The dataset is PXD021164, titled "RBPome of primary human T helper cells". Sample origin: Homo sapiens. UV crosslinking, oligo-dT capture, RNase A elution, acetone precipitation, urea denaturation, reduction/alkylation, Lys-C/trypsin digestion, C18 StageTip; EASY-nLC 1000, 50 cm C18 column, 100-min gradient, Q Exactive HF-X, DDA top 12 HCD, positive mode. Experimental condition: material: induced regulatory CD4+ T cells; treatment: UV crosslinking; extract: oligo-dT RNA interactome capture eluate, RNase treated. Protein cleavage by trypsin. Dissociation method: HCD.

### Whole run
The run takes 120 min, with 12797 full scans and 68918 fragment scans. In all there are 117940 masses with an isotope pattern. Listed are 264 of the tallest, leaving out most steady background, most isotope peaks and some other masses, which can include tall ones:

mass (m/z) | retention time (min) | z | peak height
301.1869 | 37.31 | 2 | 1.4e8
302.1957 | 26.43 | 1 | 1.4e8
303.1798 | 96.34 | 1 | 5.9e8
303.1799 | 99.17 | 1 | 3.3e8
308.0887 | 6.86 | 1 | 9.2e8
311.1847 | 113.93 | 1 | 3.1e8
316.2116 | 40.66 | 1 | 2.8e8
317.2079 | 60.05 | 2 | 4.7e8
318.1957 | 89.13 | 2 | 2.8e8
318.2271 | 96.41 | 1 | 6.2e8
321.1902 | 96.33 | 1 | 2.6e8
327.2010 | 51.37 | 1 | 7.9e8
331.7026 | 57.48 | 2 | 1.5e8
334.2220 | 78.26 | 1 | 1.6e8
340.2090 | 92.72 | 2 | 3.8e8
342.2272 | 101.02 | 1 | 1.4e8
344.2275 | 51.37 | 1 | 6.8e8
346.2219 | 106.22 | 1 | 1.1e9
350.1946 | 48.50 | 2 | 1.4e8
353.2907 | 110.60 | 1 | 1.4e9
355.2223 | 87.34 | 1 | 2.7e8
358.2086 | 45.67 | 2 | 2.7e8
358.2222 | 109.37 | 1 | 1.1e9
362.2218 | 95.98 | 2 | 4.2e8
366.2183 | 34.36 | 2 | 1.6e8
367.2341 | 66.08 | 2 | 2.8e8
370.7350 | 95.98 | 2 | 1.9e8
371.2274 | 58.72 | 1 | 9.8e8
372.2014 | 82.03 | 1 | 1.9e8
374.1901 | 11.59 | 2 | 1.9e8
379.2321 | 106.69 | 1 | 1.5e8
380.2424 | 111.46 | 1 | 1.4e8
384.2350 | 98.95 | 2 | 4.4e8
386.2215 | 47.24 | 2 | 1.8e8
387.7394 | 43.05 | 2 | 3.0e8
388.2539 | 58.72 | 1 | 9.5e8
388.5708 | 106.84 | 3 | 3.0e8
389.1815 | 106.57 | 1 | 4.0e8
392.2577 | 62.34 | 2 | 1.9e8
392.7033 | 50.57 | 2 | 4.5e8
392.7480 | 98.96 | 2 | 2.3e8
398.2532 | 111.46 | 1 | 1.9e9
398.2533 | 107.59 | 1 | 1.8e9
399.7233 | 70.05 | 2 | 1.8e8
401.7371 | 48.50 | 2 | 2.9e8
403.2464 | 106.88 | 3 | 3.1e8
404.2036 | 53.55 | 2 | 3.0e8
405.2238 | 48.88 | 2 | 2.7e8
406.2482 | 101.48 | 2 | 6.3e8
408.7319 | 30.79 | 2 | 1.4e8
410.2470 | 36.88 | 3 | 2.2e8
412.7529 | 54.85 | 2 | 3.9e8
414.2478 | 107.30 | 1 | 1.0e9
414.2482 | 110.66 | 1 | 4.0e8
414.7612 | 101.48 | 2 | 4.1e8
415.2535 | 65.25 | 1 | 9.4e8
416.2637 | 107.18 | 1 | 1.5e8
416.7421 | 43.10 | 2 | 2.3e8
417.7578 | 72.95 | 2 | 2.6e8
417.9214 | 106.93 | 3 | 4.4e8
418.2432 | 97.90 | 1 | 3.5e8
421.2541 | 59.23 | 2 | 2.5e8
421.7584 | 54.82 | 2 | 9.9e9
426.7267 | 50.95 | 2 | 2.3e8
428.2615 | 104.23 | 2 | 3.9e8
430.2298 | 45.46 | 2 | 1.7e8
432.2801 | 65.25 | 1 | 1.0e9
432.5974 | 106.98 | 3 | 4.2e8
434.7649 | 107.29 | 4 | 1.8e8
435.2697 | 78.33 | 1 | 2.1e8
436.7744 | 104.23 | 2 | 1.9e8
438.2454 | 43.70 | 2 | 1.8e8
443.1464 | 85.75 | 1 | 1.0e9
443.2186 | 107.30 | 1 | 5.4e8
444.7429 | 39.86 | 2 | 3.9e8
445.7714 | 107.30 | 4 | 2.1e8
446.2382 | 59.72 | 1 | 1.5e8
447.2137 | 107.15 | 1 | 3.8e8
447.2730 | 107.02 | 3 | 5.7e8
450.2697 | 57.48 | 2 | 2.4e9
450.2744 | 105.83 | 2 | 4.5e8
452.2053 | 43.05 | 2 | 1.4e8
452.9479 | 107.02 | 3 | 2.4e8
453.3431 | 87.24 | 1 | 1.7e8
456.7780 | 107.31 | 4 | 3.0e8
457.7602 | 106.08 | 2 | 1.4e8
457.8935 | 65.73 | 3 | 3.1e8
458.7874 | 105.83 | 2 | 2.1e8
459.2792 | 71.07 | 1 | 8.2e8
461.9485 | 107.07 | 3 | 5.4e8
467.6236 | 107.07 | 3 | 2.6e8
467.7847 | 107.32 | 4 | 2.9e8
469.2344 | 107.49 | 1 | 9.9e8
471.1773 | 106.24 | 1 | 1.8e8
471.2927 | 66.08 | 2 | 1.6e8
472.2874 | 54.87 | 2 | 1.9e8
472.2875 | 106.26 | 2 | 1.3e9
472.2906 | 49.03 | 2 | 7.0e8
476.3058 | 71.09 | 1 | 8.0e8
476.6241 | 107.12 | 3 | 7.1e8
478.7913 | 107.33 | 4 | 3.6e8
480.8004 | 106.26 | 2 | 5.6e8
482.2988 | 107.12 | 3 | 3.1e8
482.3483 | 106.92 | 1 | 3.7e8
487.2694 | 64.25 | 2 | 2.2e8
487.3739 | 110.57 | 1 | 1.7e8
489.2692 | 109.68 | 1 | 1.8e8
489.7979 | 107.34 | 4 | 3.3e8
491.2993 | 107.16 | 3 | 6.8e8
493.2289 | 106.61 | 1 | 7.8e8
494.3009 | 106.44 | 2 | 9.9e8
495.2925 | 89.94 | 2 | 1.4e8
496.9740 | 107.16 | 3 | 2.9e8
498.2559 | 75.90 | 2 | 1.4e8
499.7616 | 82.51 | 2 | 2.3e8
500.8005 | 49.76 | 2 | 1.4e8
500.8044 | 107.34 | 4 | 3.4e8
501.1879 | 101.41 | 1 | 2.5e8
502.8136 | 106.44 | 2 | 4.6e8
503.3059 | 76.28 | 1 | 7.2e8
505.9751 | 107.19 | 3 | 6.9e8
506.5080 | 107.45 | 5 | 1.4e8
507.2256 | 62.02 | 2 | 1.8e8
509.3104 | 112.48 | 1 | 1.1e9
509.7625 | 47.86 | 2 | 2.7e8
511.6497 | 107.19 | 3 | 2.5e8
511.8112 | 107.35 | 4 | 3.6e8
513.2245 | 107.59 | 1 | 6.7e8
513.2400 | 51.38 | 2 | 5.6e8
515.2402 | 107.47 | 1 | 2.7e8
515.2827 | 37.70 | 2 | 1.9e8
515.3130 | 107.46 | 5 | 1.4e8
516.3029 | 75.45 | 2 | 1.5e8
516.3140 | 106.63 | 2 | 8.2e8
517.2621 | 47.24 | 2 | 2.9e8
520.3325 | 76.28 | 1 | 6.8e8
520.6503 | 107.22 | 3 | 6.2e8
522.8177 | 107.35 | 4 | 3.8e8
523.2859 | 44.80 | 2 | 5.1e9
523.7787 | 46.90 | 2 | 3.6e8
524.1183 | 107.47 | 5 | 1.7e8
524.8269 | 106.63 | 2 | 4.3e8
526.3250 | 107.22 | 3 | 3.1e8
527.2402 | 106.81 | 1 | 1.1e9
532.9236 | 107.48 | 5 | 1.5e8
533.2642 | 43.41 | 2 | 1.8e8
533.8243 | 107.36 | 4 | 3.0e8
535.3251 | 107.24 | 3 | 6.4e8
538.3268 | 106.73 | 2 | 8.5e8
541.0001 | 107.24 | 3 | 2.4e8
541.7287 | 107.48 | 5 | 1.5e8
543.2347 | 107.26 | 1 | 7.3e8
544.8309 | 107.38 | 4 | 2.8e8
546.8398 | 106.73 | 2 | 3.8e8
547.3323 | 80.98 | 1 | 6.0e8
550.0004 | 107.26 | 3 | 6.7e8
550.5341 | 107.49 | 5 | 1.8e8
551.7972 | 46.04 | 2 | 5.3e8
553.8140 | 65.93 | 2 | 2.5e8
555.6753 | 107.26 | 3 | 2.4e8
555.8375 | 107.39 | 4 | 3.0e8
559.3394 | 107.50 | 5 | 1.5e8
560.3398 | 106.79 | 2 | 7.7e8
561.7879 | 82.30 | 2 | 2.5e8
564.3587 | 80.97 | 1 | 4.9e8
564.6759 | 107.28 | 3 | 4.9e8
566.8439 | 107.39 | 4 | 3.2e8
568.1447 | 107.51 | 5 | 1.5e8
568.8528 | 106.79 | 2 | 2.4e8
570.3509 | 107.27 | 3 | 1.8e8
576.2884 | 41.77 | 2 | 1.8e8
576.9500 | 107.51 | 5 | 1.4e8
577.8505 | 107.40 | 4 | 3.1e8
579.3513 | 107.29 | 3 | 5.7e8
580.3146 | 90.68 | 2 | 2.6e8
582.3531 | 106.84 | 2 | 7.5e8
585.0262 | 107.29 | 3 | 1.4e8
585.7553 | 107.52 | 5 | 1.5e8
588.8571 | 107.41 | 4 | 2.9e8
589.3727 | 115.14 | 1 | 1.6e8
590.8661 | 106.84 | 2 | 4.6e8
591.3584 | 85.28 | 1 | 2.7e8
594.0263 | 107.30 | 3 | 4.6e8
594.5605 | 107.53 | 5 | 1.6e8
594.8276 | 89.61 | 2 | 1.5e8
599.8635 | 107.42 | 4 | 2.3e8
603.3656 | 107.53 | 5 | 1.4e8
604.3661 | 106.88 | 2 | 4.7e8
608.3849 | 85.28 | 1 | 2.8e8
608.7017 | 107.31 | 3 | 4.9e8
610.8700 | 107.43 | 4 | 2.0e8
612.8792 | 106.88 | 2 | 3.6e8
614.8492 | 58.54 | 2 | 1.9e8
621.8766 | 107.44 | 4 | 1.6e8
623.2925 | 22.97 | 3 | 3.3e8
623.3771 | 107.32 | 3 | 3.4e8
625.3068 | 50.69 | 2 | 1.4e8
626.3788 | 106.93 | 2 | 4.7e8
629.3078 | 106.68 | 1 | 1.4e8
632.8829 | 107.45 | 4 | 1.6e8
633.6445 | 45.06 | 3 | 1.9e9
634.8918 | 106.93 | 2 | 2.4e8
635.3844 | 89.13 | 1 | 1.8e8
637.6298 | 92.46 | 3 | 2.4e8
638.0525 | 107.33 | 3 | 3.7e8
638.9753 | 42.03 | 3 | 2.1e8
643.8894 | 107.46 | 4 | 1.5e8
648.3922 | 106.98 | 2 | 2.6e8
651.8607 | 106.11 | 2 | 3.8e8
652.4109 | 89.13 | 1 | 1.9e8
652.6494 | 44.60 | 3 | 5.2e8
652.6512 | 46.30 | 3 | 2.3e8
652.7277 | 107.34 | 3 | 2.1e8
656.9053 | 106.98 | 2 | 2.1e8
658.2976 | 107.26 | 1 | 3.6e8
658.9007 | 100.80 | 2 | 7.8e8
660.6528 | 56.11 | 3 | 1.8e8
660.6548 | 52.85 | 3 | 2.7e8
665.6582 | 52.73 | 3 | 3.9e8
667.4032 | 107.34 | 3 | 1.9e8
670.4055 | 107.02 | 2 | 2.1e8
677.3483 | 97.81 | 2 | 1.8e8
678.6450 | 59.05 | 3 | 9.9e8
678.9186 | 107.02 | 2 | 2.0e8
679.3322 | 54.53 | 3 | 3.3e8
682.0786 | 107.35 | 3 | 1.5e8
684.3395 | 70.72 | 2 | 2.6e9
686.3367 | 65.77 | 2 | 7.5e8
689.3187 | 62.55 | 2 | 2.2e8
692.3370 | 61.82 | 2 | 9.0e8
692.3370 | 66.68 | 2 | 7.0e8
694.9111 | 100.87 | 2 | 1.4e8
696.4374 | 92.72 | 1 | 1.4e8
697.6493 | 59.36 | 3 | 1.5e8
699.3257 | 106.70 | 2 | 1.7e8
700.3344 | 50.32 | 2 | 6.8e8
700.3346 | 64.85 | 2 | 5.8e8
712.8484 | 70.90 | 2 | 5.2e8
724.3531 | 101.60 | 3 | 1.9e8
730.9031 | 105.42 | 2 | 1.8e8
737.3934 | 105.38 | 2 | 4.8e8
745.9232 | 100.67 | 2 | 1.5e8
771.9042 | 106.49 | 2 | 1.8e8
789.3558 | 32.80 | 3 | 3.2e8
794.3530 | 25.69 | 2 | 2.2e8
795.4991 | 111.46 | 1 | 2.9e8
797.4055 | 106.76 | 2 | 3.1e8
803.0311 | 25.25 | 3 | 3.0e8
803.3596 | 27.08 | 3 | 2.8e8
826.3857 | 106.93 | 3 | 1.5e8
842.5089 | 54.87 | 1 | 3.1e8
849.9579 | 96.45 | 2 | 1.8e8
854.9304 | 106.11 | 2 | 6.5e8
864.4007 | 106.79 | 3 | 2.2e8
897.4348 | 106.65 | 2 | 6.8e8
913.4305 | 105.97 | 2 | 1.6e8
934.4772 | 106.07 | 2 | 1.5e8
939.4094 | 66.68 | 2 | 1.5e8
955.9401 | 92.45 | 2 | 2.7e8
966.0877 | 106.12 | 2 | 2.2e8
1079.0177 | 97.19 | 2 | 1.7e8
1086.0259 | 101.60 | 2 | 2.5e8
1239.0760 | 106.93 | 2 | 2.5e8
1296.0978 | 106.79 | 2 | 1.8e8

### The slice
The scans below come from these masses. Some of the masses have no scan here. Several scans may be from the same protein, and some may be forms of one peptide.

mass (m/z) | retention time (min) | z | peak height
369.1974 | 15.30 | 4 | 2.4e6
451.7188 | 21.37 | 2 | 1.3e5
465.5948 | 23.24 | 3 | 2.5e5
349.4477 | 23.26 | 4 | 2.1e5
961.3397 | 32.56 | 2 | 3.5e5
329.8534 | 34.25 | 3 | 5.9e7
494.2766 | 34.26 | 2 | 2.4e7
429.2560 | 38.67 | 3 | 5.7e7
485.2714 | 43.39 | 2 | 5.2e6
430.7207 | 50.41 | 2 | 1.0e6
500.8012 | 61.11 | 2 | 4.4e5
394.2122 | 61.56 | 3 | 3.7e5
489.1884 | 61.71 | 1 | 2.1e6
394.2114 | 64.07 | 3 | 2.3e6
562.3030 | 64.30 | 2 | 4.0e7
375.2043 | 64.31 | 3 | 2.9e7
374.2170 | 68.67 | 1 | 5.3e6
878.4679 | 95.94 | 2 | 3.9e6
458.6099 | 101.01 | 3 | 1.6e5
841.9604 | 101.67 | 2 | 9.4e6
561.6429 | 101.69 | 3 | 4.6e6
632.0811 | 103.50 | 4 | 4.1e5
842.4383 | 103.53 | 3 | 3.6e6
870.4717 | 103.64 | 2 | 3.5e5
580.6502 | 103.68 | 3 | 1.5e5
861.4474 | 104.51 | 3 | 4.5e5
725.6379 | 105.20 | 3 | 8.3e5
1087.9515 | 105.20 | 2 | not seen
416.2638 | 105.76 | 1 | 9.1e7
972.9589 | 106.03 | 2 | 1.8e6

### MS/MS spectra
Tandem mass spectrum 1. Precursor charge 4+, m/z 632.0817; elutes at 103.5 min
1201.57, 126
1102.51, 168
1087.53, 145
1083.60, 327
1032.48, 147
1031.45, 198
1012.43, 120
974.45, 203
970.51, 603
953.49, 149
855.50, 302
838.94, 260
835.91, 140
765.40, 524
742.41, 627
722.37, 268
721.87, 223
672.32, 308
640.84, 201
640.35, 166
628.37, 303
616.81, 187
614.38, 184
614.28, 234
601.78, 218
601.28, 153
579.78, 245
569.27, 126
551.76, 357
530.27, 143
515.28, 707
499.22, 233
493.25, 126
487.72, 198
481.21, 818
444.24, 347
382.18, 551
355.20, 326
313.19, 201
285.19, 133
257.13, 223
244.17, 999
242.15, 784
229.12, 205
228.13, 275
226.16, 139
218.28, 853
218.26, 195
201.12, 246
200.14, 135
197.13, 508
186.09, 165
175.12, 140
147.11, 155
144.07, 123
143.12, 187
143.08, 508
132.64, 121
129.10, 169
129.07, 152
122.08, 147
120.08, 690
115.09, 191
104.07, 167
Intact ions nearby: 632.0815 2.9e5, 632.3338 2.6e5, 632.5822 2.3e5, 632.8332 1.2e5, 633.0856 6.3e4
Interpreted peaks: 147.11 y1, 244.17 y2, 444.24 y4, 515.28 y5, 628.37 y6, 742.41 y7, 855.50 y8, 970.51 y9, 1083.60 y10, 143.08 b2, 242.15 b3, 313.19 b4, 614.28 b7, 974.45 b10, 487.72 b10^2, 1087.53 b11, 579.78 b12^2, 672.32 b14^2, 721.87 b15^2, 835.91 b17^2, 129.10 y1-H2O, 226.16 y2-H2O, 355.20 y3-H2O, 953.49 y9-NH3, 115.09 a2, 285.19 a4, 129.07 internal AG, 186.09 internal GQ, 200.14 internal QV-CO, 201.12 internal LD-CO, 228.13 internal QV, 229.12 internal LD, 257.13 internal AGQ
Peptide candidates:
1. AAVAGEDGRM(+15.99)IAGQVLDINLAAEPK - 99%
From: Heterogeneous nuclear ribonucleoproteins C1/C2 (HNRNPC, P07910)

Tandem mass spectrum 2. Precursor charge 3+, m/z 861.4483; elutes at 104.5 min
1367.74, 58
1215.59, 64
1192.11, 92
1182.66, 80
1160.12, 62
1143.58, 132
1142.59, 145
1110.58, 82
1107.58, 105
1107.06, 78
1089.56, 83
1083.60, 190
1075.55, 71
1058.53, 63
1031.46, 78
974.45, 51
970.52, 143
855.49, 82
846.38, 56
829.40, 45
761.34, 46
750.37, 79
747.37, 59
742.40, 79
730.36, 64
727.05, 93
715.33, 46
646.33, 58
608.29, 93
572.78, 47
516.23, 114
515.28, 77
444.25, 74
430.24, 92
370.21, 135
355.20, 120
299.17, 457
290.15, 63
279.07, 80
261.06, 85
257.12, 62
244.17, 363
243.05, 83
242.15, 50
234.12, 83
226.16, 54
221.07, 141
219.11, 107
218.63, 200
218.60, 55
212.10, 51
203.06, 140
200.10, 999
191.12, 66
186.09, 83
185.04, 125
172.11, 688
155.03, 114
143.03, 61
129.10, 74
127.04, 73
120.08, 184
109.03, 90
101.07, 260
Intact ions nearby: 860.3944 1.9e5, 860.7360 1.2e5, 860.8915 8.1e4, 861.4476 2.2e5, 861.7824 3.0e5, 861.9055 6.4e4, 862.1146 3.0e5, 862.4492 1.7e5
Compared with scan 1, this peptide measures about 57.03 Da heavier. The peaks in common include that scan's y2, y4, y5, y7, y8, y9 and y10. Shifted by that mass, divided by the ion's charge: scan 1's b2 to 200.10, b3 to 299.17, b4 to 370.21, b10 to 1031.46, b10^2 to 516.23.
Interpreted peaks: 244.17 y2, 444.25 y4, 515.28 y5, 742.40 y7, 855.49 y8, 970.52 y9, 1083.60 y10, 1182.66 y11, 1367.74 y13, 1107.06 y21^2, 1142.59 y22^2, 1192.11 y23^2, 200.10 b2, 299.17 b3, 370.21 b4, 1031.46 b10, 516.23 b10^2, 572.78 b11^2, 1215.59 b12, 608.29 b12^2, 750.37 b15^2, 129.10 y1-H2O, 226.16 y2-H2O, 355.20 y3-H2O, 1110.58 y22-CH4SO^2, 1160.12 y23-CH4SO^2, 101.07 a1, 172.11 a2, 186.09 internal GQ, 242.15 internal AVA, 257.12 internal AGQ
Peptide candidates:
1. (+57.02)-AAVAGEDGRM(+15.99)IAGQVLDINLAAEPK - 75%
2. none of these - 25%
From: Heterogeneous nuclear ribonucleoproteins C1/C2 (HNRNPC, P07910), if the peptide is right

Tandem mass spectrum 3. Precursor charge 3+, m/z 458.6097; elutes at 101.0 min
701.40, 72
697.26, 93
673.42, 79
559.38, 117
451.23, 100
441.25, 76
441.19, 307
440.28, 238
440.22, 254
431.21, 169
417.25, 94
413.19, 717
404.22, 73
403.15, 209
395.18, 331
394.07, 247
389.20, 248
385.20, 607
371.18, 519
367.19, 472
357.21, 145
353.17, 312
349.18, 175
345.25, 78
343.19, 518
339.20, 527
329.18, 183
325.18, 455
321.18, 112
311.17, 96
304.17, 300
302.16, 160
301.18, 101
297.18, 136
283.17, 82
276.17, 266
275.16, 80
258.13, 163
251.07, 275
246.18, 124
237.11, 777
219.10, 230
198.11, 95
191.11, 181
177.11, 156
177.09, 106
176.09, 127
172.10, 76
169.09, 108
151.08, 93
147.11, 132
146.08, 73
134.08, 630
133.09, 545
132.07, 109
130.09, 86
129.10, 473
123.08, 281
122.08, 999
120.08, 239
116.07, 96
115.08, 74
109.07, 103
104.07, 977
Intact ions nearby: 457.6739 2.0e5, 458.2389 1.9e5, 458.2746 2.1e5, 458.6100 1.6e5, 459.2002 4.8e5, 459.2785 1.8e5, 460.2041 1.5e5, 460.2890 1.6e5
Interpreted peaks: 147.11 y1, 246.18 y2, 345.25 y3, 559.38 y5, 673.42 y6, 304.17 b2, 417.25 b3, 701.40 b6, 130.09 y1-NH3, 129.10 a1, 276.17 a2, 120.08 immonium F
Peptide candidates:
1. (+57.02)-VFIGNLNTLVVK - 35%
2. none of these - 65%
From: Heterogeneous nuclear ribonucleoproteins C1/C2 (HNRNPC, P07910) (or a close relative), if the peptide is right

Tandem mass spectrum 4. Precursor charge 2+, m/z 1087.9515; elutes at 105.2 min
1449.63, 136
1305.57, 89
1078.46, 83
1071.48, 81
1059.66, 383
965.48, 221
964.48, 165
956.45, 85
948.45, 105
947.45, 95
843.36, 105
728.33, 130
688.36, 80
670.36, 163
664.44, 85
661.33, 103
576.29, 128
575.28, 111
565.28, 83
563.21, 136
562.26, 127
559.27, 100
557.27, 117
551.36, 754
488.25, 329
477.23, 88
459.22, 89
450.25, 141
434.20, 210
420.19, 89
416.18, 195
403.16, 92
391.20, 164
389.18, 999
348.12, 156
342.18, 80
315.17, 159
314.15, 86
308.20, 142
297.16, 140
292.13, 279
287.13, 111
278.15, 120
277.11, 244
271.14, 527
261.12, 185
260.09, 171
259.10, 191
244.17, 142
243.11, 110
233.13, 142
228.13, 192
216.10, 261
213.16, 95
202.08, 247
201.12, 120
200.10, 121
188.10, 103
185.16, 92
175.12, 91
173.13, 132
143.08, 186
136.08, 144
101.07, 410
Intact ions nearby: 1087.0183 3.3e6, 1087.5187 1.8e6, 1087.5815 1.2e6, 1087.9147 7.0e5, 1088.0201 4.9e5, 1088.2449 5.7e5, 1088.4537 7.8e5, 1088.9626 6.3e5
Interpreted peaks: 175.12 y1, 450.25 y3, 565.28 y4, 728.33 y5, 843.36 y6, 956.45 y7, 1071.48 y8, 1305.57 y10, 1449.63 y12, 216.10 b2, 287.13 b3, 416.18 b4, 188.10 a2, 101.07 immonium Q, 136.08 immonium Y
Peptide candidates:
1. (+57.02)-SAAEM(+15.99)YGSSFDLDYDFQR - 70%
2. none of these - 30%
From: a variant or close relative of Heterogeneous nuclear ribonucleoproteins C1/C2 (HNRNPC, P07910), if the peptide is right

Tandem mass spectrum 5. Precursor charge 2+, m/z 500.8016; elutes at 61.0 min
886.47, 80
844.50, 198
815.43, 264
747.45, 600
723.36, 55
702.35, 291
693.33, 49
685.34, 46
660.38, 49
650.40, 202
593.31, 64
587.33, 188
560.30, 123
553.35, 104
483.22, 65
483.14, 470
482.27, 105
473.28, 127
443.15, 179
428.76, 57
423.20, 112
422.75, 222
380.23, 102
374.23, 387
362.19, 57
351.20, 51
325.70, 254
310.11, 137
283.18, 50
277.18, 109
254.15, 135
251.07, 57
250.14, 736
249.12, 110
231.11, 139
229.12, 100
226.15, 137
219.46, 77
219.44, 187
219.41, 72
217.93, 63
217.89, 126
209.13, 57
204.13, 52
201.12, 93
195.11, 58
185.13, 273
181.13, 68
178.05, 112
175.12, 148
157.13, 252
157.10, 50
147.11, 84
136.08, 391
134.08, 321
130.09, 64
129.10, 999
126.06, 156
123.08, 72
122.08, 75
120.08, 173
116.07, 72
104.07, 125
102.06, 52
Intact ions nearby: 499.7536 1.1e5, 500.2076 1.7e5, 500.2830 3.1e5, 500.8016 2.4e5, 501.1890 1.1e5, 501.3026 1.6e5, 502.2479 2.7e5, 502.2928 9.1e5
Interpreted peaks: 175.12 y1, 553.35 y5, 277.18 y5^2, 650.40 y6, 325.70 y6^2, 747.45 y7, 374.23 y7^2, 844.50 y8, 422.75 y8^2, 157.10 b1, 254.15 b2, 351.20 b3, 129.10 a1, 226.15 a2
Peptide candidates:
1. (+57.02)-VPPPPPIAR - 65%
2. none of these - 35%
From: Heterogeneous nuclear ribonucleoproteins C1/C2 (HNRNPC, P07910), if the peptide is right

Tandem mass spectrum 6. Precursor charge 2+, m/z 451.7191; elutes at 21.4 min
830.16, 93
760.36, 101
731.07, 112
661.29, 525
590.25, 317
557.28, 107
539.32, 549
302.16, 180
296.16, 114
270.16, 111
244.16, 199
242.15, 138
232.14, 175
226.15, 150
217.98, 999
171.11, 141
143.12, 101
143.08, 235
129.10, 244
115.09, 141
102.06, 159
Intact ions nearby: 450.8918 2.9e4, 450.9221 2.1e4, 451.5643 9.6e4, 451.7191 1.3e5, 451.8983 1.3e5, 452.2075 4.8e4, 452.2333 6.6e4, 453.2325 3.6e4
Interpreted peaks: 232.14 y2, 590.25 y5, 661.29 y6, 760.36 y7, 143.08 b2, 242.15 b3, 115.09 a2
Peptide candidates:
1. AAVAGE(+57.02)DGR - 45%
2. AAVAGED(+57.02)GR - 30%
3. none of these - 25%
From: Heterogeneous nuclear ribonucleoproteins C1/C2 (HNRNPC, P07910) (or a close relative), if the peptide is right

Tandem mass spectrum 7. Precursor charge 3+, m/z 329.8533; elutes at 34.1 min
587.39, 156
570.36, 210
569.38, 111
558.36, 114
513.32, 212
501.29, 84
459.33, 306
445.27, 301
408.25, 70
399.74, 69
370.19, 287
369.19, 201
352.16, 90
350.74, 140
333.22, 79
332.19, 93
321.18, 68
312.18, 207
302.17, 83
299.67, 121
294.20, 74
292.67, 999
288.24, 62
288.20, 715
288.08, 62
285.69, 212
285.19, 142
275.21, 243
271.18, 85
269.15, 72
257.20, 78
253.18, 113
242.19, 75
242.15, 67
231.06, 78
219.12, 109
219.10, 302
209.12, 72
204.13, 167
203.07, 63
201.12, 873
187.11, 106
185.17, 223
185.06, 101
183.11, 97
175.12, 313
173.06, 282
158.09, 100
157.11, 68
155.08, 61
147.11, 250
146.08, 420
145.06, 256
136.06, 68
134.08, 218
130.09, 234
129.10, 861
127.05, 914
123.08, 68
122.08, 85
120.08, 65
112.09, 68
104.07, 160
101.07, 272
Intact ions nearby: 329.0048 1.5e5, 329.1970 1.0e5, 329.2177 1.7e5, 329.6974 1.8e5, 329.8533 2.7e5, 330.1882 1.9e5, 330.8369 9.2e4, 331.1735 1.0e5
Interpreted peaks: 147.11 y1, 275.21 y2, 459.33 y4, 587.39 y5, 294.20 y5^2, 350.74 y6^2, 408.25 y7^2, 173.06 b2, 288.08 b3, 129.10 y1-H2O, 130.09 y1-NH3, 257.20 y2-H2O, 570.36 y5-NH3, 285.69 y5-NH3^2, 399.74 y7-NH3^2, 145.06 a2, 101.07 immonium Q
Peptide candidates:
1. GDDLQAIKK - 99%
From: Heterogeneous nuclear ribonucleoproteins C1/C2 (HNRNPC, P07910)

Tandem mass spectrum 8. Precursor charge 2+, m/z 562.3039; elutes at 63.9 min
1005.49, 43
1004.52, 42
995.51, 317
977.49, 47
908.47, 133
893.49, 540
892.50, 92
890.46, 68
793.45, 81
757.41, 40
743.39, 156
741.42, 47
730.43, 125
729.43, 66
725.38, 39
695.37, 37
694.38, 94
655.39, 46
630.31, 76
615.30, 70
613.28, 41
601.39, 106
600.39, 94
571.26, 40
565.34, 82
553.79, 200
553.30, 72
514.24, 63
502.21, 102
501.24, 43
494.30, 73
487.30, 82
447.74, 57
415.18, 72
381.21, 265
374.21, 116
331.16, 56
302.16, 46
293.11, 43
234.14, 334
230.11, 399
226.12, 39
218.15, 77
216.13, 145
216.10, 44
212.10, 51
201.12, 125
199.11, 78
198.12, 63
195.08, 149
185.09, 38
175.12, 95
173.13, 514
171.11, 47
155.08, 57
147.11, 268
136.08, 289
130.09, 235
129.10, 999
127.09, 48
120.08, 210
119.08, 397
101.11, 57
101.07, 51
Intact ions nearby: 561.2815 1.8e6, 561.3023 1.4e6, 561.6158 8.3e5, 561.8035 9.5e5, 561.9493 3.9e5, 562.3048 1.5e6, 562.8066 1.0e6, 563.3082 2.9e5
Interpreted peaks: 147.11 y1, 234.14 y2, 381.21 y3, 494.30 y4, 565.34 y5, 694.38 y6, 793.45 y7, 908.47 y8, 995.51 y9, 216.13 b2, 331.16 b3, 630.31 b6, 743.39 b7, 890.46 b8, 977.49 b9, 129.10 y1-H2O, 130.09 y1-NH3, 198.12 b2-H2O, 199.11 b2-NH3, 613.28 b6-NH3, 725.38 b7-H2O, 101.11 a1, 553.30 precursor-H2O^2, 553.79 precursor-NH3^2, 415.18 internal DVEA, 120.08 immonium F
Peptide candidates:
1. KSDVEAIFSK - 99%
From: Heterogeneous nuclear ribonucleoproteins C1/C2 (HNRNPC, P07910) (or a close relative)
Probable second peptide in the scan: TQYELIAQR [z=2] - 175.12 y1, 230.11 b2, 374.21 y3, 487.30 y4, 600.39 y5, 729.43 y6

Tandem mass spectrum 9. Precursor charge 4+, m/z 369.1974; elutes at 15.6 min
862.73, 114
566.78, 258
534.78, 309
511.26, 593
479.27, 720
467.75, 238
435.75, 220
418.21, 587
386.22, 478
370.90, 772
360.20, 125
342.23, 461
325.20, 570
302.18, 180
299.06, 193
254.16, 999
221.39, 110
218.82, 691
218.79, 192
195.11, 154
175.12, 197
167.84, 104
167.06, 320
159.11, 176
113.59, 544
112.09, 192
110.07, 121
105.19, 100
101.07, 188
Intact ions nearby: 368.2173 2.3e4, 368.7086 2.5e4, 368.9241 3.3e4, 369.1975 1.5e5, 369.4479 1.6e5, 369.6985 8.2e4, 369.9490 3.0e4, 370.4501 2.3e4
Interpreted peaks: 175.12 y1, 418.21 y7^2, 467.75 y8^2, 511.26 y9^2, 254.16 b2, 325.20 b3, 386.22 y7-CH4SO^2, 435.75 y8-CH4SO^2, 479.27 y9-CH4SO^2, 566.78 y10-NH3^2, 101.07 immonium Q, 112.09 immonium R-NH3
Peptide candidates:
1. RPAQSVNR(+28.03)GGM(+15.99)TR - 80%
2. none of these - 20%
From: THO complex subunit 4 (ALYREF, Q86V81), if the peptide is right

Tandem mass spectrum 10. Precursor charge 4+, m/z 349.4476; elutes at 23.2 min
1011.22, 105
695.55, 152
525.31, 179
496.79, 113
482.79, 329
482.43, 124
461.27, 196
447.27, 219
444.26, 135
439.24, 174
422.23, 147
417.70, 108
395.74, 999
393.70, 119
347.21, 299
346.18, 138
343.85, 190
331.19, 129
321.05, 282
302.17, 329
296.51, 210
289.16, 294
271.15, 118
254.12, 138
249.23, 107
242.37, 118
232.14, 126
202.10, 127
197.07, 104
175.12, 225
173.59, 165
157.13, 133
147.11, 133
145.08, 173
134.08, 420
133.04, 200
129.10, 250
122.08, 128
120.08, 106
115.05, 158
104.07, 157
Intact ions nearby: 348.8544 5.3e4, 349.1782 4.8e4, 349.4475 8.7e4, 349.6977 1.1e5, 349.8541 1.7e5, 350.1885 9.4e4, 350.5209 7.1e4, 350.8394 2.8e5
Interpreted peaks: 175.12 y1, 232.14 y2, 289.16 y3, 145.08 y3^2, 346.18 y4, 173.59 y4^2, 202.10 y5^2, 422.23 y10^2, 271.15 b2, 439.24 b4, 461.27 b9^2, 496.79 b10^2, 525.31 b11^2, 254.12 b2-NH3
Peptide candidates:
1. NRPAIAR(+14.02)GAAGGGGR - 85%
2. none of these - 15%
From: THO complex subunit 4 (ALYREF, Q86V81)

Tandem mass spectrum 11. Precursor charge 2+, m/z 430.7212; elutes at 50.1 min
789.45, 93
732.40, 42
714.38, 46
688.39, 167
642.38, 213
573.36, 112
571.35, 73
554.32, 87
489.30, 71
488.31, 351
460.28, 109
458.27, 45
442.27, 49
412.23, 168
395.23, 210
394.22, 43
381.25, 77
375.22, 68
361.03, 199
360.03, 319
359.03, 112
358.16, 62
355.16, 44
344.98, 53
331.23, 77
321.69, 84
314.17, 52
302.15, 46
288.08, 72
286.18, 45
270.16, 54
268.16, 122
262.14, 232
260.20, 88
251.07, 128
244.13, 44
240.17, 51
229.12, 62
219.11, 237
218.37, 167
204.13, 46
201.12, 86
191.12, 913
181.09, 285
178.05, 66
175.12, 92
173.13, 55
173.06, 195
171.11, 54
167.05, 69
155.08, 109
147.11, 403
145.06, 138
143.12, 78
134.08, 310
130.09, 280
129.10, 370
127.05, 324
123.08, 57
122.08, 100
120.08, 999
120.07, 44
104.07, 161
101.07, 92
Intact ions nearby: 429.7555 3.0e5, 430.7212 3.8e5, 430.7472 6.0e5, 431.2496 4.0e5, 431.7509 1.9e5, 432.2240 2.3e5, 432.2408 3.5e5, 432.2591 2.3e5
Relative to scan 7, the neutral mass is about 127.11 Da lighter. The peaks in common include that scan's b2, b3 and y1. Shifted by that mass: that scan's y5 to 460.28 (y4 here).
Interpreted peaks: 147.11 y1, 260.20 y2, 331.23 y3, 460.28 y4, 573.36 y5, 688.39 y6, 173.06 b2, 288.08 b3, 129.10 y1-H2O, 130.09 y1-NH3, 442.27 y4-H2O, 145.06 a2
Peptide candidates:
1. GDDLQ(+0.98)AIK - 99%
From: Heterogeneous nuclear ribonucleoproteins C1/C2 (HNRNPC, P07910) (or a close relative)

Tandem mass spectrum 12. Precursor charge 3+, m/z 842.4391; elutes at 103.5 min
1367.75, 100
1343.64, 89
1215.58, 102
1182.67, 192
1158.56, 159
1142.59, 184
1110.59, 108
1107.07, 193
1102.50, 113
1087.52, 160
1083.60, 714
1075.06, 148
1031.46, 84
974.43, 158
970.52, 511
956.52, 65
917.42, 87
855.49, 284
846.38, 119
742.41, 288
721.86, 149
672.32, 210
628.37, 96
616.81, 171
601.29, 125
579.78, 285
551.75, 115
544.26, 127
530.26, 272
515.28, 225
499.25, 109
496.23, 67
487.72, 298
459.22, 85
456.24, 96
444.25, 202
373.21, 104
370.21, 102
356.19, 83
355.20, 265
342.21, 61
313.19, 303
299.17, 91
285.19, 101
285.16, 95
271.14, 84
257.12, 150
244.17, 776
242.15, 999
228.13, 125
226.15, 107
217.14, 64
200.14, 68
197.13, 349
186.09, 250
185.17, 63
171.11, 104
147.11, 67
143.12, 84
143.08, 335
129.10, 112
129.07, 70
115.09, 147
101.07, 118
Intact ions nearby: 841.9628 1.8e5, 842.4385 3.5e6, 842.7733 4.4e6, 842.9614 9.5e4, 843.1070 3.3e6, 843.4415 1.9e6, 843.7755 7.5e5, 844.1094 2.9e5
The same neutral mass as scan 1, in a different charge state and at about the same time. Recurring here: scan 1's y1, y2, y4, y5, y7, y8, y9 and y10.
Interpreted peaks: 147.11 y1, 244.17 y2, 373.21 y3, 444.25 y4, 515.28 y5, 742.41 y7, 855.49 y8, 970.52 y9, 1083.60 y10, 1182.67 y11, 1367.75 y13, 956.52 y18^2, 1107.07 y21^2, 1142.59 y22^2, 143.08 b2, 242.15 b3, 313.19 b4, 370.21 b5, 499.25 b6, 974.43 b10, 487.72 b10^2, 1087.52 b11, 544.26 b11^2, 1158.56 b12, 579.78 b12^2, 1215.58 b13, 1343.64 b14, 672.32 b14^2, 721.86 b15^2, 129.10 y1-H2O, 226.15 y2-H2O, 355.20 y3-H2O, 1075.06 y21-CH4SO^2, 1110.59 y22-CH4SO^2, 115.09 a2, 285.19 a4, 342.21 a5, 129.07 internal AG, 143.12 internal AV-CO, 171.11 internal AV, 186.09 internal GQ, 200.14 internal QV-CO, 228.13 internal QV, 257.12 internal AGQ, 285.16 internal GQV, 299.17 internal NLA, 356.19 internal AGQV, 456.24 internal QVLD, 101.07 immonium Q
Peptide candidates:
1. AAVAGEDGRM(+15.99)IAGQVLDINLAAEPK - 99%
From: Heterogeneous nuclear ribonucleoproteins C1/C2 (HNRNPC, P07910)

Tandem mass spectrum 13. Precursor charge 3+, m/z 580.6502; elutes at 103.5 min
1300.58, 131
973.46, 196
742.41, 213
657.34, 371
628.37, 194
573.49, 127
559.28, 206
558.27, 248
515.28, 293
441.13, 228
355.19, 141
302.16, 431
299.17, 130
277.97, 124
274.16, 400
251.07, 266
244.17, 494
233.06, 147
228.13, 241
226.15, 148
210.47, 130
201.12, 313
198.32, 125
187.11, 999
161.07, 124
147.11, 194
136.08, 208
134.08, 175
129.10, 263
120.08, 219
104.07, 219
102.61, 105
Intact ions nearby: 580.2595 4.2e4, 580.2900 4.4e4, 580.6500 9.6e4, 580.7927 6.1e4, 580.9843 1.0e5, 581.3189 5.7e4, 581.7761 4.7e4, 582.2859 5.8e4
Against scan 12, the neutral mass is about 785.37 Da lighter. Recurring here: scan 12's y1, y2, y5 and y7. Moved by the same mass: that scan's b11 to 302.16 (b2 here), b14 to 558.27 (b5 here).
Interpreted peaks: 147.11 y1, 244.17 y2, 187.11 y3^2, 515.28 y5, 628.37 y6, 742.41 y7, 302.16 b2, 558.27 b5, 657.34 b6, 129.10 y1-H2O, 226.15 y2-H2O, 355.19 y3-H2O, 161.07 a1, 274.16 a2, 228.13 internal QV, 299.17 internal NLA
Peptide candidates:
1. (+57.02)-MIAGQVLDINLAAEPK - 75%
2. none of these - 25%
From: Heterogeneous nuclear ribonucleoproteins C1/C2 (HNRNPC, P07910), if the peptide is right

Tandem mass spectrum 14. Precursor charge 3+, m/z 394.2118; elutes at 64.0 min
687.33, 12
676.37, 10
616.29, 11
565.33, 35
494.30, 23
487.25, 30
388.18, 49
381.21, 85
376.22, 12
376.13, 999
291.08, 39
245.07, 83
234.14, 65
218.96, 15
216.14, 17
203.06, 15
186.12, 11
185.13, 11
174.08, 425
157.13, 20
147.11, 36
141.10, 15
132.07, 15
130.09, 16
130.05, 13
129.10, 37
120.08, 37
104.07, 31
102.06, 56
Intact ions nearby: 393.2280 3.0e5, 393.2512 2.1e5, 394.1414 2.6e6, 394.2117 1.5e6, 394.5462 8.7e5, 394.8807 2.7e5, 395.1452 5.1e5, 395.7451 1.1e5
Relative to scan 8, this peptide measures about 57.02 Da heavier. The peaks in common include that scan's y1, y2, y3, y4 and y5. Shifted by that mass: scan 8's b3 to 388.18, b6 to 687.33.
Interpreted peaks: 147.11 y1, 234.14 y2, 381.21 y3, 494.30 y4, 565.33 y5, 186.12 b1, 388.18 b3, 487.25 b4, 616.29 b5, 687.33 b6, 129.10 y1-H2O, 130.09 y1-NH3, 216.14 y2-H2O, 676.37 y6-H2O, 102.06 immonium E, 120.08 immonium F
Peptide candidates:
1. (+57.02)-KSDVEAIFSK - 70%
2. none of these - 30%
From: Heterogeneous nuclear ribonucleoproteins C1/C2 (HNRNPC, P07910) (or a close relative), if the peptide is right

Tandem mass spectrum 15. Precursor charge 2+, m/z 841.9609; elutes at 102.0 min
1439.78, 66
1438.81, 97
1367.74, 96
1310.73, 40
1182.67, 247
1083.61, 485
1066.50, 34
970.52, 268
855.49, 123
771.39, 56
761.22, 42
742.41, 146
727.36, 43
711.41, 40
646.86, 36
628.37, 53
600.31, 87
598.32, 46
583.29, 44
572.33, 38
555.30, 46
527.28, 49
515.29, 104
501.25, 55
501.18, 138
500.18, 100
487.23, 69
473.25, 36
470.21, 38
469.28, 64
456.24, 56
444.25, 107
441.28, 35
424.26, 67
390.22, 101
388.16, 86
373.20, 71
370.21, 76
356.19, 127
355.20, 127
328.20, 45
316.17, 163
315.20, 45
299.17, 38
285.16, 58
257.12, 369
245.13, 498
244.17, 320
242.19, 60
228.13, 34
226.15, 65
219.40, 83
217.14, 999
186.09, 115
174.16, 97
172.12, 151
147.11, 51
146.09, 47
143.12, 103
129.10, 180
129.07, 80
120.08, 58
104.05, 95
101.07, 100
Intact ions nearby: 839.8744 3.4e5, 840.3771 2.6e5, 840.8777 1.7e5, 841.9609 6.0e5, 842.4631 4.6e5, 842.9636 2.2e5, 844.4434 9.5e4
Compared with scan 12, the neutral mass is about 842.39 Da lighter. Recurring here: that scan's y4, y5, y7, y8, y9, y10, y11 and y13. Moved by the same mass: scan 12's b11 to 245.13 (b2 here), b12 to 316.17 (b3 here), b14 to 501.25 (b5 here).
Interpreted peaks: 147.11 y1, 244.17 y2, 444.25 y4, 515.29 y5, 628.37 y6, 742.41 y7, 855.49 y8, 970.52 y9, 1083.61 y10, 1182.67 y11, 1367.74 y13, 1438.81 y14, 245.13 b2, 316.17 b3, 501.25 b5, 600.31 b6, 1310.73 b13, 1439.78 b14, 129.10 y1-H2O, 226.15 y2-H2O, 355.20 y3-H2O, 646.86 y12-H2O^2, 583.29 b6-NH3, 217.14 a2, 473.25 a5, 129.07 internal AG, 186.09 internal GQ, 228.13 internal QV, 257.12 internal AGQ, 285.16 internal GQV, 356.19 internal AGQV, 370.21 internal IAGQ, 101.07 immonium Q, 104.05 immonium M
Peptide candidates:
1. MIAGQVLDINLAAEPK - 99%
From: Heterogeneous nuclear ribonucleoproteins C1/C2 (HNRNPC, P07910)

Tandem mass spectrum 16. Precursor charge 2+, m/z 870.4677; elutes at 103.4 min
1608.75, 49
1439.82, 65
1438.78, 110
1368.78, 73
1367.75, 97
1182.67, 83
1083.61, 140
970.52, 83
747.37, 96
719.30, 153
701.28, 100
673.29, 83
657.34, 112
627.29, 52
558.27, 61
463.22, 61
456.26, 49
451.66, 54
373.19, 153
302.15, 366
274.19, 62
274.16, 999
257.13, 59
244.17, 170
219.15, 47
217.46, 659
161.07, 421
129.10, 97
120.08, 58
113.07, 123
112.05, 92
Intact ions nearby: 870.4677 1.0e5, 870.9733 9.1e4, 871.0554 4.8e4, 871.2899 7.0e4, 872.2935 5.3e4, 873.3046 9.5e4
Interpreted peaks: 244.17 y2, 970.52 y9, 1083.61 y10, 1182.67 y11, 1438.78 y14, 302.15 b2, 373.19 b3, 558.27 b5, 657.34 b6, 1367.75 b13, 129.10 y1-H2O, 161.07 a1, 274.16 a2, 257.13 internal AGQ
Peptide candidates:
1. (+57.02)-MIAGQVLDINLAAEPK - 35%
2. none of these - 65%
From: Heterogeneous nuclear ribonucleoproteins C1/C2 (HNRNPC, P07910), if the peptide is right

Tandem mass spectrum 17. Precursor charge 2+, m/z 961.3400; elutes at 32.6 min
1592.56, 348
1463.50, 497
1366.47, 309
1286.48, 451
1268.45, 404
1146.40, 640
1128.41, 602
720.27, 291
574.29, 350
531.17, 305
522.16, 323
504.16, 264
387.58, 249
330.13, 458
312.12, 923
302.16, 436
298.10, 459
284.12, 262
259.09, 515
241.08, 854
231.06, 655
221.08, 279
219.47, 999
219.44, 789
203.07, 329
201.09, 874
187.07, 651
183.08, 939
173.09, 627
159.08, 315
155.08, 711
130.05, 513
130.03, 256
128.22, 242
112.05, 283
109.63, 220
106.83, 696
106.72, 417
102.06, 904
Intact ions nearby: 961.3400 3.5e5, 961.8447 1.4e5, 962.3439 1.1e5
Interpreted peaks: 221.08 y2, 522.16 y5, 1463.50 y14, 1592.56 y15, 201.09 b2, 330.13 b3, 1128.41 b10, 1286.48 b12, 203.07 y2-H2O, 504.16 y5-H2O, 183.08 b2-H2O, 312.12 b3-H2O, 1268.45 b12-H2O, 720.27 b14-H2O^2, 102.06 a1, 173.09 a2, 159.08 internal SA, 187.07 internal EG, 231.06 internal DD, 241.08 internal EE-H2O, 259.09 internal EE
Peptide candidates:
1. EAEEGED(-18.01)DRDSANGEDDS - 10%
2. EAEEGEDD(-18.01)RDSANGEDDS - 10%
3. EAEEGEDDRD(-18.01)SANGEDDS - 10%
4. EAEEGE(-18.01)DDRDSANGEDDS - 5%
5. none of these - 65%
From: Heterogeneous nuclear ribonucleoproteins C1/C2 (HNRNPC, P07910), if the peptide is right

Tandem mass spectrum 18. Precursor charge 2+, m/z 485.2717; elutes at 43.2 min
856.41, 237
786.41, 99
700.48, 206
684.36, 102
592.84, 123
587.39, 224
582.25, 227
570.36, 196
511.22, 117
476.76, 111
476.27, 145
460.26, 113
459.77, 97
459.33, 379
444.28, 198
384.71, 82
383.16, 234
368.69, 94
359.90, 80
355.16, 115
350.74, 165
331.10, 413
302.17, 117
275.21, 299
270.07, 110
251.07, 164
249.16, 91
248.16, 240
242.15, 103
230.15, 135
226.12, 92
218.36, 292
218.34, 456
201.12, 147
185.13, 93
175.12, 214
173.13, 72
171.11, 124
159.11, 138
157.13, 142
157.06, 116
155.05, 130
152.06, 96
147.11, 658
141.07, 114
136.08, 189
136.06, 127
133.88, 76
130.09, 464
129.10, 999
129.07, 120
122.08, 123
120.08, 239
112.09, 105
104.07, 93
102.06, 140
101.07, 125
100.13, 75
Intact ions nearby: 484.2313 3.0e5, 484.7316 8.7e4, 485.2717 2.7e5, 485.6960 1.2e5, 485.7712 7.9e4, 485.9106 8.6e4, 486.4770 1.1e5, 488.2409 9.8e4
Compared with scan 7, the neutral mass is about 18.01 Da lighter. Shared peaks include that scan's y1, y2, y4, y5 and y6^2. Shifted by that mass: scan 7's b2 to 155.05, b3 to 270.07.
Interpreted peaks: 147.11 y1, 275.21 y2, 459.33 y4, 587.39 y5, 700.48 y6, 350.74 y6^2, 155.05 b2, 270.07 b3, 383.16 b4, 511.22 b5, 582.25 b6, 129.10 y1-H2O, 130.09 y1-NH3, 570.36 y5-NH3, 355.16 a4, 476.27 precursor-H2O^2, 476.76 precursor-NH3^2, 101.07 immonium Q
Peptide candidates:
1. GD(-18.01)DLQAIKK - 85%
2. none of these - 15%
From: Heterogeneous nuclear ribonucleoproteins C1/C2 (HNRNPC, P07910)

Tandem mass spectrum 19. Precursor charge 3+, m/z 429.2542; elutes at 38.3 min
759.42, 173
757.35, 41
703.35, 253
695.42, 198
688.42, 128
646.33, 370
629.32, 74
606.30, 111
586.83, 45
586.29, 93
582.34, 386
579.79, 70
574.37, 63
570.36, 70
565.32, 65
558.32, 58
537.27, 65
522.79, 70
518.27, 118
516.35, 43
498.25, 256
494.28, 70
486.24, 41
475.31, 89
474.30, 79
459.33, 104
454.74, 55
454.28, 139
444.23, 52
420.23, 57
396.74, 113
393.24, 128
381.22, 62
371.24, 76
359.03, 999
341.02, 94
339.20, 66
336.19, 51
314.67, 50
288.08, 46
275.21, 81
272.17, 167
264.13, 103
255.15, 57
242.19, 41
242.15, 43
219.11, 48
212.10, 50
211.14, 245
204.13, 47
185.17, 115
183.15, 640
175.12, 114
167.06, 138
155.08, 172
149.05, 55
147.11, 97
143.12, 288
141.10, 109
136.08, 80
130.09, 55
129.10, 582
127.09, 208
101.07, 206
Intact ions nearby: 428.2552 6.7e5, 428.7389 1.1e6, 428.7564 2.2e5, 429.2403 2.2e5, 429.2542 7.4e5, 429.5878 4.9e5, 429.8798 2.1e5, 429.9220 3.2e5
Interpreted peaks: 147.11 y1, 275.21 y2, 459.33 y4, 494.28 y8^2, 522.79 y9^2, 586.83 y10^2, 242.19 b2, 586.29 b5, 129.10 y1-H2O, 130.09 y1-NH3, 570.36 y5-NH3, 141.10 b3-H2O^2, 101.07 immonium Q
Peptide candidates:
1. LKGD(+57.02)DLQAIKK - 15%
2. LKGDD(+57.02)LQAIKK - 15%
3. (+57.02)-LKGDDLQAIKK - 5%
4. none of these - 65%
From: Heterogeneous nuclear ribonucleoproteins C1/C2 (HNRNPC, P07910), if the peptide is right

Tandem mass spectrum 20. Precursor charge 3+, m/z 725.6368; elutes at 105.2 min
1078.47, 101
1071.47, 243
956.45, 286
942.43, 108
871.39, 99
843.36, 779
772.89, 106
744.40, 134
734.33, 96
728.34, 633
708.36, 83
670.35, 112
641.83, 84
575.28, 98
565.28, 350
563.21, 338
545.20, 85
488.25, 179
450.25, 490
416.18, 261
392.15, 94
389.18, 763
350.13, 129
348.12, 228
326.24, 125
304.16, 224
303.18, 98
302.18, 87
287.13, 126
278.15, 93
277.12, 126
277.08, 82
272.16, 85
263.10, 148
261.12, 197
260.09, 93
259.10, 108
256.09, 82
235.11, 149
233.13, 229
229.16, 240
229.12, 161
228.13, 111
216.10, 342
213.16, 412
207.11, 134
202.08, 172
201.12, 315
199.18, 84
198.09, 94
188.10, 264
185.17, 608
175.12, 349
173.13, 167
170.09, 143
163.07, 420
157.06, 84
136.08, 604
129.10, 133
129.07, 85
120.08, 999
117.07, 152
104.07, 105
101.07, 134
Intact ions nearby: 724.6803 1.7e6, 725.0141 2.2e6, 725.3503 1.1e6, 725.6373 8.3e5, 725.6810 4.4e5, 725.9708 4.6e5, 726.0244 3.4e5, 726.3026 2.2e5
Interpreted peaks: 175.12 y1, 303.18 y2, 450.25 y3, 565.28 y4, 728.34 y5, 843.36 y6, 956.45 y7, 1071.47 y8, 216.10 b2, 287.13 b3, 416.18 b4, 563.21 b5, 198.09 b2-H2O, 545.20 b5-H2O, 117.07 a1, 188.10 a2, 201.12 internal DL-CO, 207.11 internal SF-CO, 229.12 internal DL, 235.11 internal SF, 263.10 internal FD, 277.08 internal EM(+15.99), 348.12 internal AEM(+15.99), 350.13 internal SFD, 101.07 immonium Q, 120.08 immonium F, 136.08 immonium Y
Peptide candidates:
1. (+57.02)-SAAEM(+15.99)YGSSFDLDYDFQR - 70%
2. none of these - 30%
From: a variant or close relative of Heterogeneous nuclear ribonucleoproteins C1/C2 (HNRNPC, P07910), if the peptide is right

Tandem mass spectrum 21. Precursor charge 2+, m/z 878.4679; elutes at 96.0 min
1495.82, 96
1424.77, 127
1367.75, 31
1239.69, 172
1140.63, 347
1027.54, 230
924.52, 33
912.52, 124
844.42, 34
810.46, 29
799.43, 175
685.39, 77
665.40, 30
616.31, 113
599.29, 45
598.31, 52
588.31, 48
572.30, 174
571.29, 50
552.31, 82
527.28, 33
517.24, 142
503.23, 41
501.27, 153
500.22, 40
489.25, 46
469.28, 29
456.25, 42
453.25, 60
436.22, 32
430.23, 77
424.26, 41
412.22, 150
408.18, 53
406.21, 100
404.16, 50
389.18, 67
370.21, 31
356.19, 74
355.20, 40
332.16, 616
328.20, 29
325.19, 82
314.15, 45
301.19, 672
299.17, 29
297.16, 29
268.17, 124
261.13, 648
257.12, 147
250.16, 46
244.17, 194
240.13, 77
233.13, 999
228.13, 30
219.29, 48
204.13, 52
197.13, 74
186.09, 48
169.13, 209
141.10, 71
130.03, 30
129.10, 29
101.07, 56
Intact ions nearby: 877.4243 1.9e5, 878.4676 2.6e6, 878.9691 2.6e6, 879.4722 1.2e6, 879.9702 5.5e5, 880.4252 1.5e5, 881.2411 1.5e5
Interpreted peaks: 244.17 y2, 430.23 y3, 501.27 y4, 572.30 y5, 685.39 y6, 799.43 y7, 912.52 y8, 1027.54 y9, 1140.63 y10, 1239.69 y11, 1367.75 y12, 1424.77 y13, 1495.82 y14, 261.13 b2, 332.16 b3, 389.18 b4, 517.24 b5, 616.31 b6, 844.42 b8, 129.10 y1-H2O, 412.22 y3-H2O, 197.13 b2-CH4SO, 268.17 b3-CH4SO, 314.15 b3-H2O, 325.19 b4-CH4SO, 453.25 b5-CH4SO, 500.22 b5-NH3, 552.31 b6-CH4SO, 599.29 b6-NH3, 665.40 b7-CH4SO, 233.13 a2, 489.25 a5, 588.31 a6, 186.09 internal GQ, 228.13 internal QV, 257.12 internal AGQ, 299.17 internal NLA, 356.19 internal AGQV, 370.21 internal IAGQ, 456.25 internal QVLD, 101.07 immonium Q
Peptide candidates:
1. M(+15.99)IAGQVLDINLAAE(+57.02)PK - 60%
2. M(+15.99)IAGQVLDINLAAEPK(+57.02) - 10%
3. none of these - 30%
From: Heterogeneous nuclear ribonucleoproteins C1/C2 (HNRNPC, P07910), if the peptide is right

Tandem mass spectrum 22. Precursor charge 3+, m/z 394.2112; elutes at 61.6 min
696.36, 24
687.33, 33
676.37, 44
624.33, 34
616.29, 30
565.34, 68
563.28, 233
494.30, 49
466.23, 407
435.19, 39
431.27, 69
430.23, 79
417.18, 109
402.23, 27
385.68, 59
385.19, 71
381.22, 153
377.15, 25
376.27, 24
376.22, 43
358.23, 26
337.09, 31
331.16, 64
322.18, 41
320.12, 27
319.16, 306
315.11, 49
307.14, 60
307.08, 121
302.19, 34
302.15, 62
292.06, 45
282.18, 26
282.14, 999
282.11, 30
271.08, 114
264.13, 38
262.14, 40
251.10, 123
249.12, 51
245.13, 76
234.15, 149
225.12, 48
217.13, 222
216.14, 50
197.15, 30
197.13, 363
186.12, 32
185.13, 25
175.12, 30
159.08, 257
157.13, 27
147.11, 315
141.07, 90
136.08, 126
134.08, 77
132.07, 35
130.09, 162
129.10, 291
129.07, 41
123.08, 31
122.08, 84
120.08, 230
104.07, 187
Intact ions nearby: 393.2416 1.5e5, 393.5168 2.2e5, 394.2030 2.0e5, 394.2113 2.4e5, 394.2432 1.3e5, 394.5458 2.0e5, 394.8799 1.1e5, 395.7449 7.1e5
Against scan 8, this peptide measures about 57.02 Da heavier. Shared peaks include that scan's b2, b3, y1, y2, y3, y4 and y5. Shifted by that mass: scan 8's b6 to 687.33.
Interpreted peaks: 147.11 y1, 234.15 y2, 381.22 y3, 494.30 y4, 565.34 y5, 216.14 b2, 331.16 b3, 430.23 b4, 616.29 b5, 687.33 b6, 129.10 y1-H2O, 130.09 y1-NH3, 402.23 a4, 120.08 immonium F
Peptide candidates:
1. KSDVE(+57.02)AIFSK - 60%
2. (+57.02)-KSDVEAIFSK - 5%
3. none of these - 35%
From: Heterogeneous nuclear ribonucleoproteins C1/C2 (HNRNPC, P07910) (or a close relative), if the peptide is right

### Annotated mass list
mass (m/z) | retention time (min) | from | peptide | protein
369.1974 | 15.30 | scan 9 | RPAQSVNR(+28.03)GGM(+15.99)TR (uncertain) | ALYREF, if the peptide is right
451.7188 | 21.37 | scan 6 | AAVAGE(+57.02)DGR (only a guess) | HNRNPC (or a close relative), if the peptide is right
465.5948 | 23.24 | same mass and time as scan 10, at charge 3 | NRPAIAR(+14.02)GAAGGGGR | ALYREF
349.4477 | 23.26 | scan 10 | NRPAIAR(+14.02)GAAGGGGR | ALYREF
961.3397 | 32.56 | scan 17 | EAEEGED(-18.01)DRDSANGEDDS (only a guess) | HNRNPC, if the peptide is right
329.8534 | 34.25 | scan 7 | GDDLQAIKK | HNRNPC
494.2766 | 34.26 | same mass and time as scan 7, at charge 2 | GDDLQAIKK | HNRNPC
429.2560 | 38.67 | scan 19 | LKGD(+57.02)DLQAIKK (only a guess) | HNRNPC, if the peptide is right
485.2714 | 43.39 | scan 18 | GD(-18.01)DLQAIKK | HNRNPC
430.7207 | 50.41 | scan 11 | GDDLQ(+0.98)AIK | HNRNPC (or a close relative)
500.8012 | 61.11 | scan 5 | (+57.02)-VPPPPPIAR (uncertain) | HNRNPC, if the peptide is right
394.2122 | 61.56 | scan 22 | KSDVE(+57.02)AIFSK (uncertain) | HNRNPC (or a close relative), if the peptide is right
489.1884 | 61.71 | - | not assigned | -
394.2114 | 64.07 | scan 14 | (+57.02)-KSDVEAIFSK (uncertain) | HNRNPC (or a close relative), if the peptide is right
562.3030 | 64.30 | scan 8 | KSDVEAIFSK | HNRNPC (or a close relative)
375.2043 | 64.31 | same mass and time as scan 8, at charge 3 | KSDVEAIFSK | HNRNPC (or a close relative)
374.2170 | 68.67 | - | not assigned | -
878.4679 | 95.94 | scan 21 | M(+15.99)IAGQVLDINLAAE(+57.02)PK (uncertain) | HNRNPC, if the peptide is right
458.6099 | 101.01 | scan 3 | (+57.02)-VFIGNLNTLVVK (only a guess) | HNRNPC (or a close relative), if the peptide is right
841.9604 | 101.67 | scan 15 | MIAGQVLDINLAAEPK | HNRNPC
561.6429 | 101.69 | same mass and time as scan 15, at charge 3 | MIAGQVLDINLAAEPK | HNRNPC
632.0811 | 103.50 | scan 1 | AAVAGEDGRM(+15.99)IAGQVLDINLAAEPK | HNRNPC
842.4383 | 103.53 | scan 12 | AAVAGEDGRM(+15.99)IAGQVLDINLAAEPK | HNRNPC
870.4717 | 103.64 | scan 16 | (+57.02)-MIAGQVLDINLAAEPK (only a guess) | HNRNPC, if the peptide is right
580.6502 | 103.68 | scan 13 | (+57.02)-MIAGQVLDINLAAEPK (uncertain) | HNRNPC, if the peptide is right
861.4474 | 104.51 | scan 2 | (+57.02)-AAVAGEDGRM(+15.99)IAGQVLDINLAAEPK (uncertain) | HNRNPC, if the peptide is right
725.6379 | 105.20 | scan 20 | (+57.02)-SAAEM(+15.99)YGSSFDLDYDFQR (uncertain) | a variant or close relative of HNRNPC, if the peptide is right
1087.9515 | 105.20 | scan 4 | (+57.02)-SAAEM(+15.99)YGSSFDLDYDFQR (uncertain) | a variant or close relative of HNRNPC, if the peptide is right
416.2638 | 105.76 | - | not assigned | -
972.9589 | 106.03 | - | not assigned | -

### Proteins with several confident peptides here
- Scans 1, 7, 8, 11, 12, 15 and 18: 5 peptides of Heterogeneous nuclear ribonucleoproteins C1/C2 (HNRNPC, P07910). These scans cover residues 30-39, 65-89 and 190-198 of its 306 residues. 2 of the peptides could also come from a close relative. Scans 2, 3, 4, 5, 6, 13, 14, 16, 17, 19, 20, 21 and 22 may belong here too.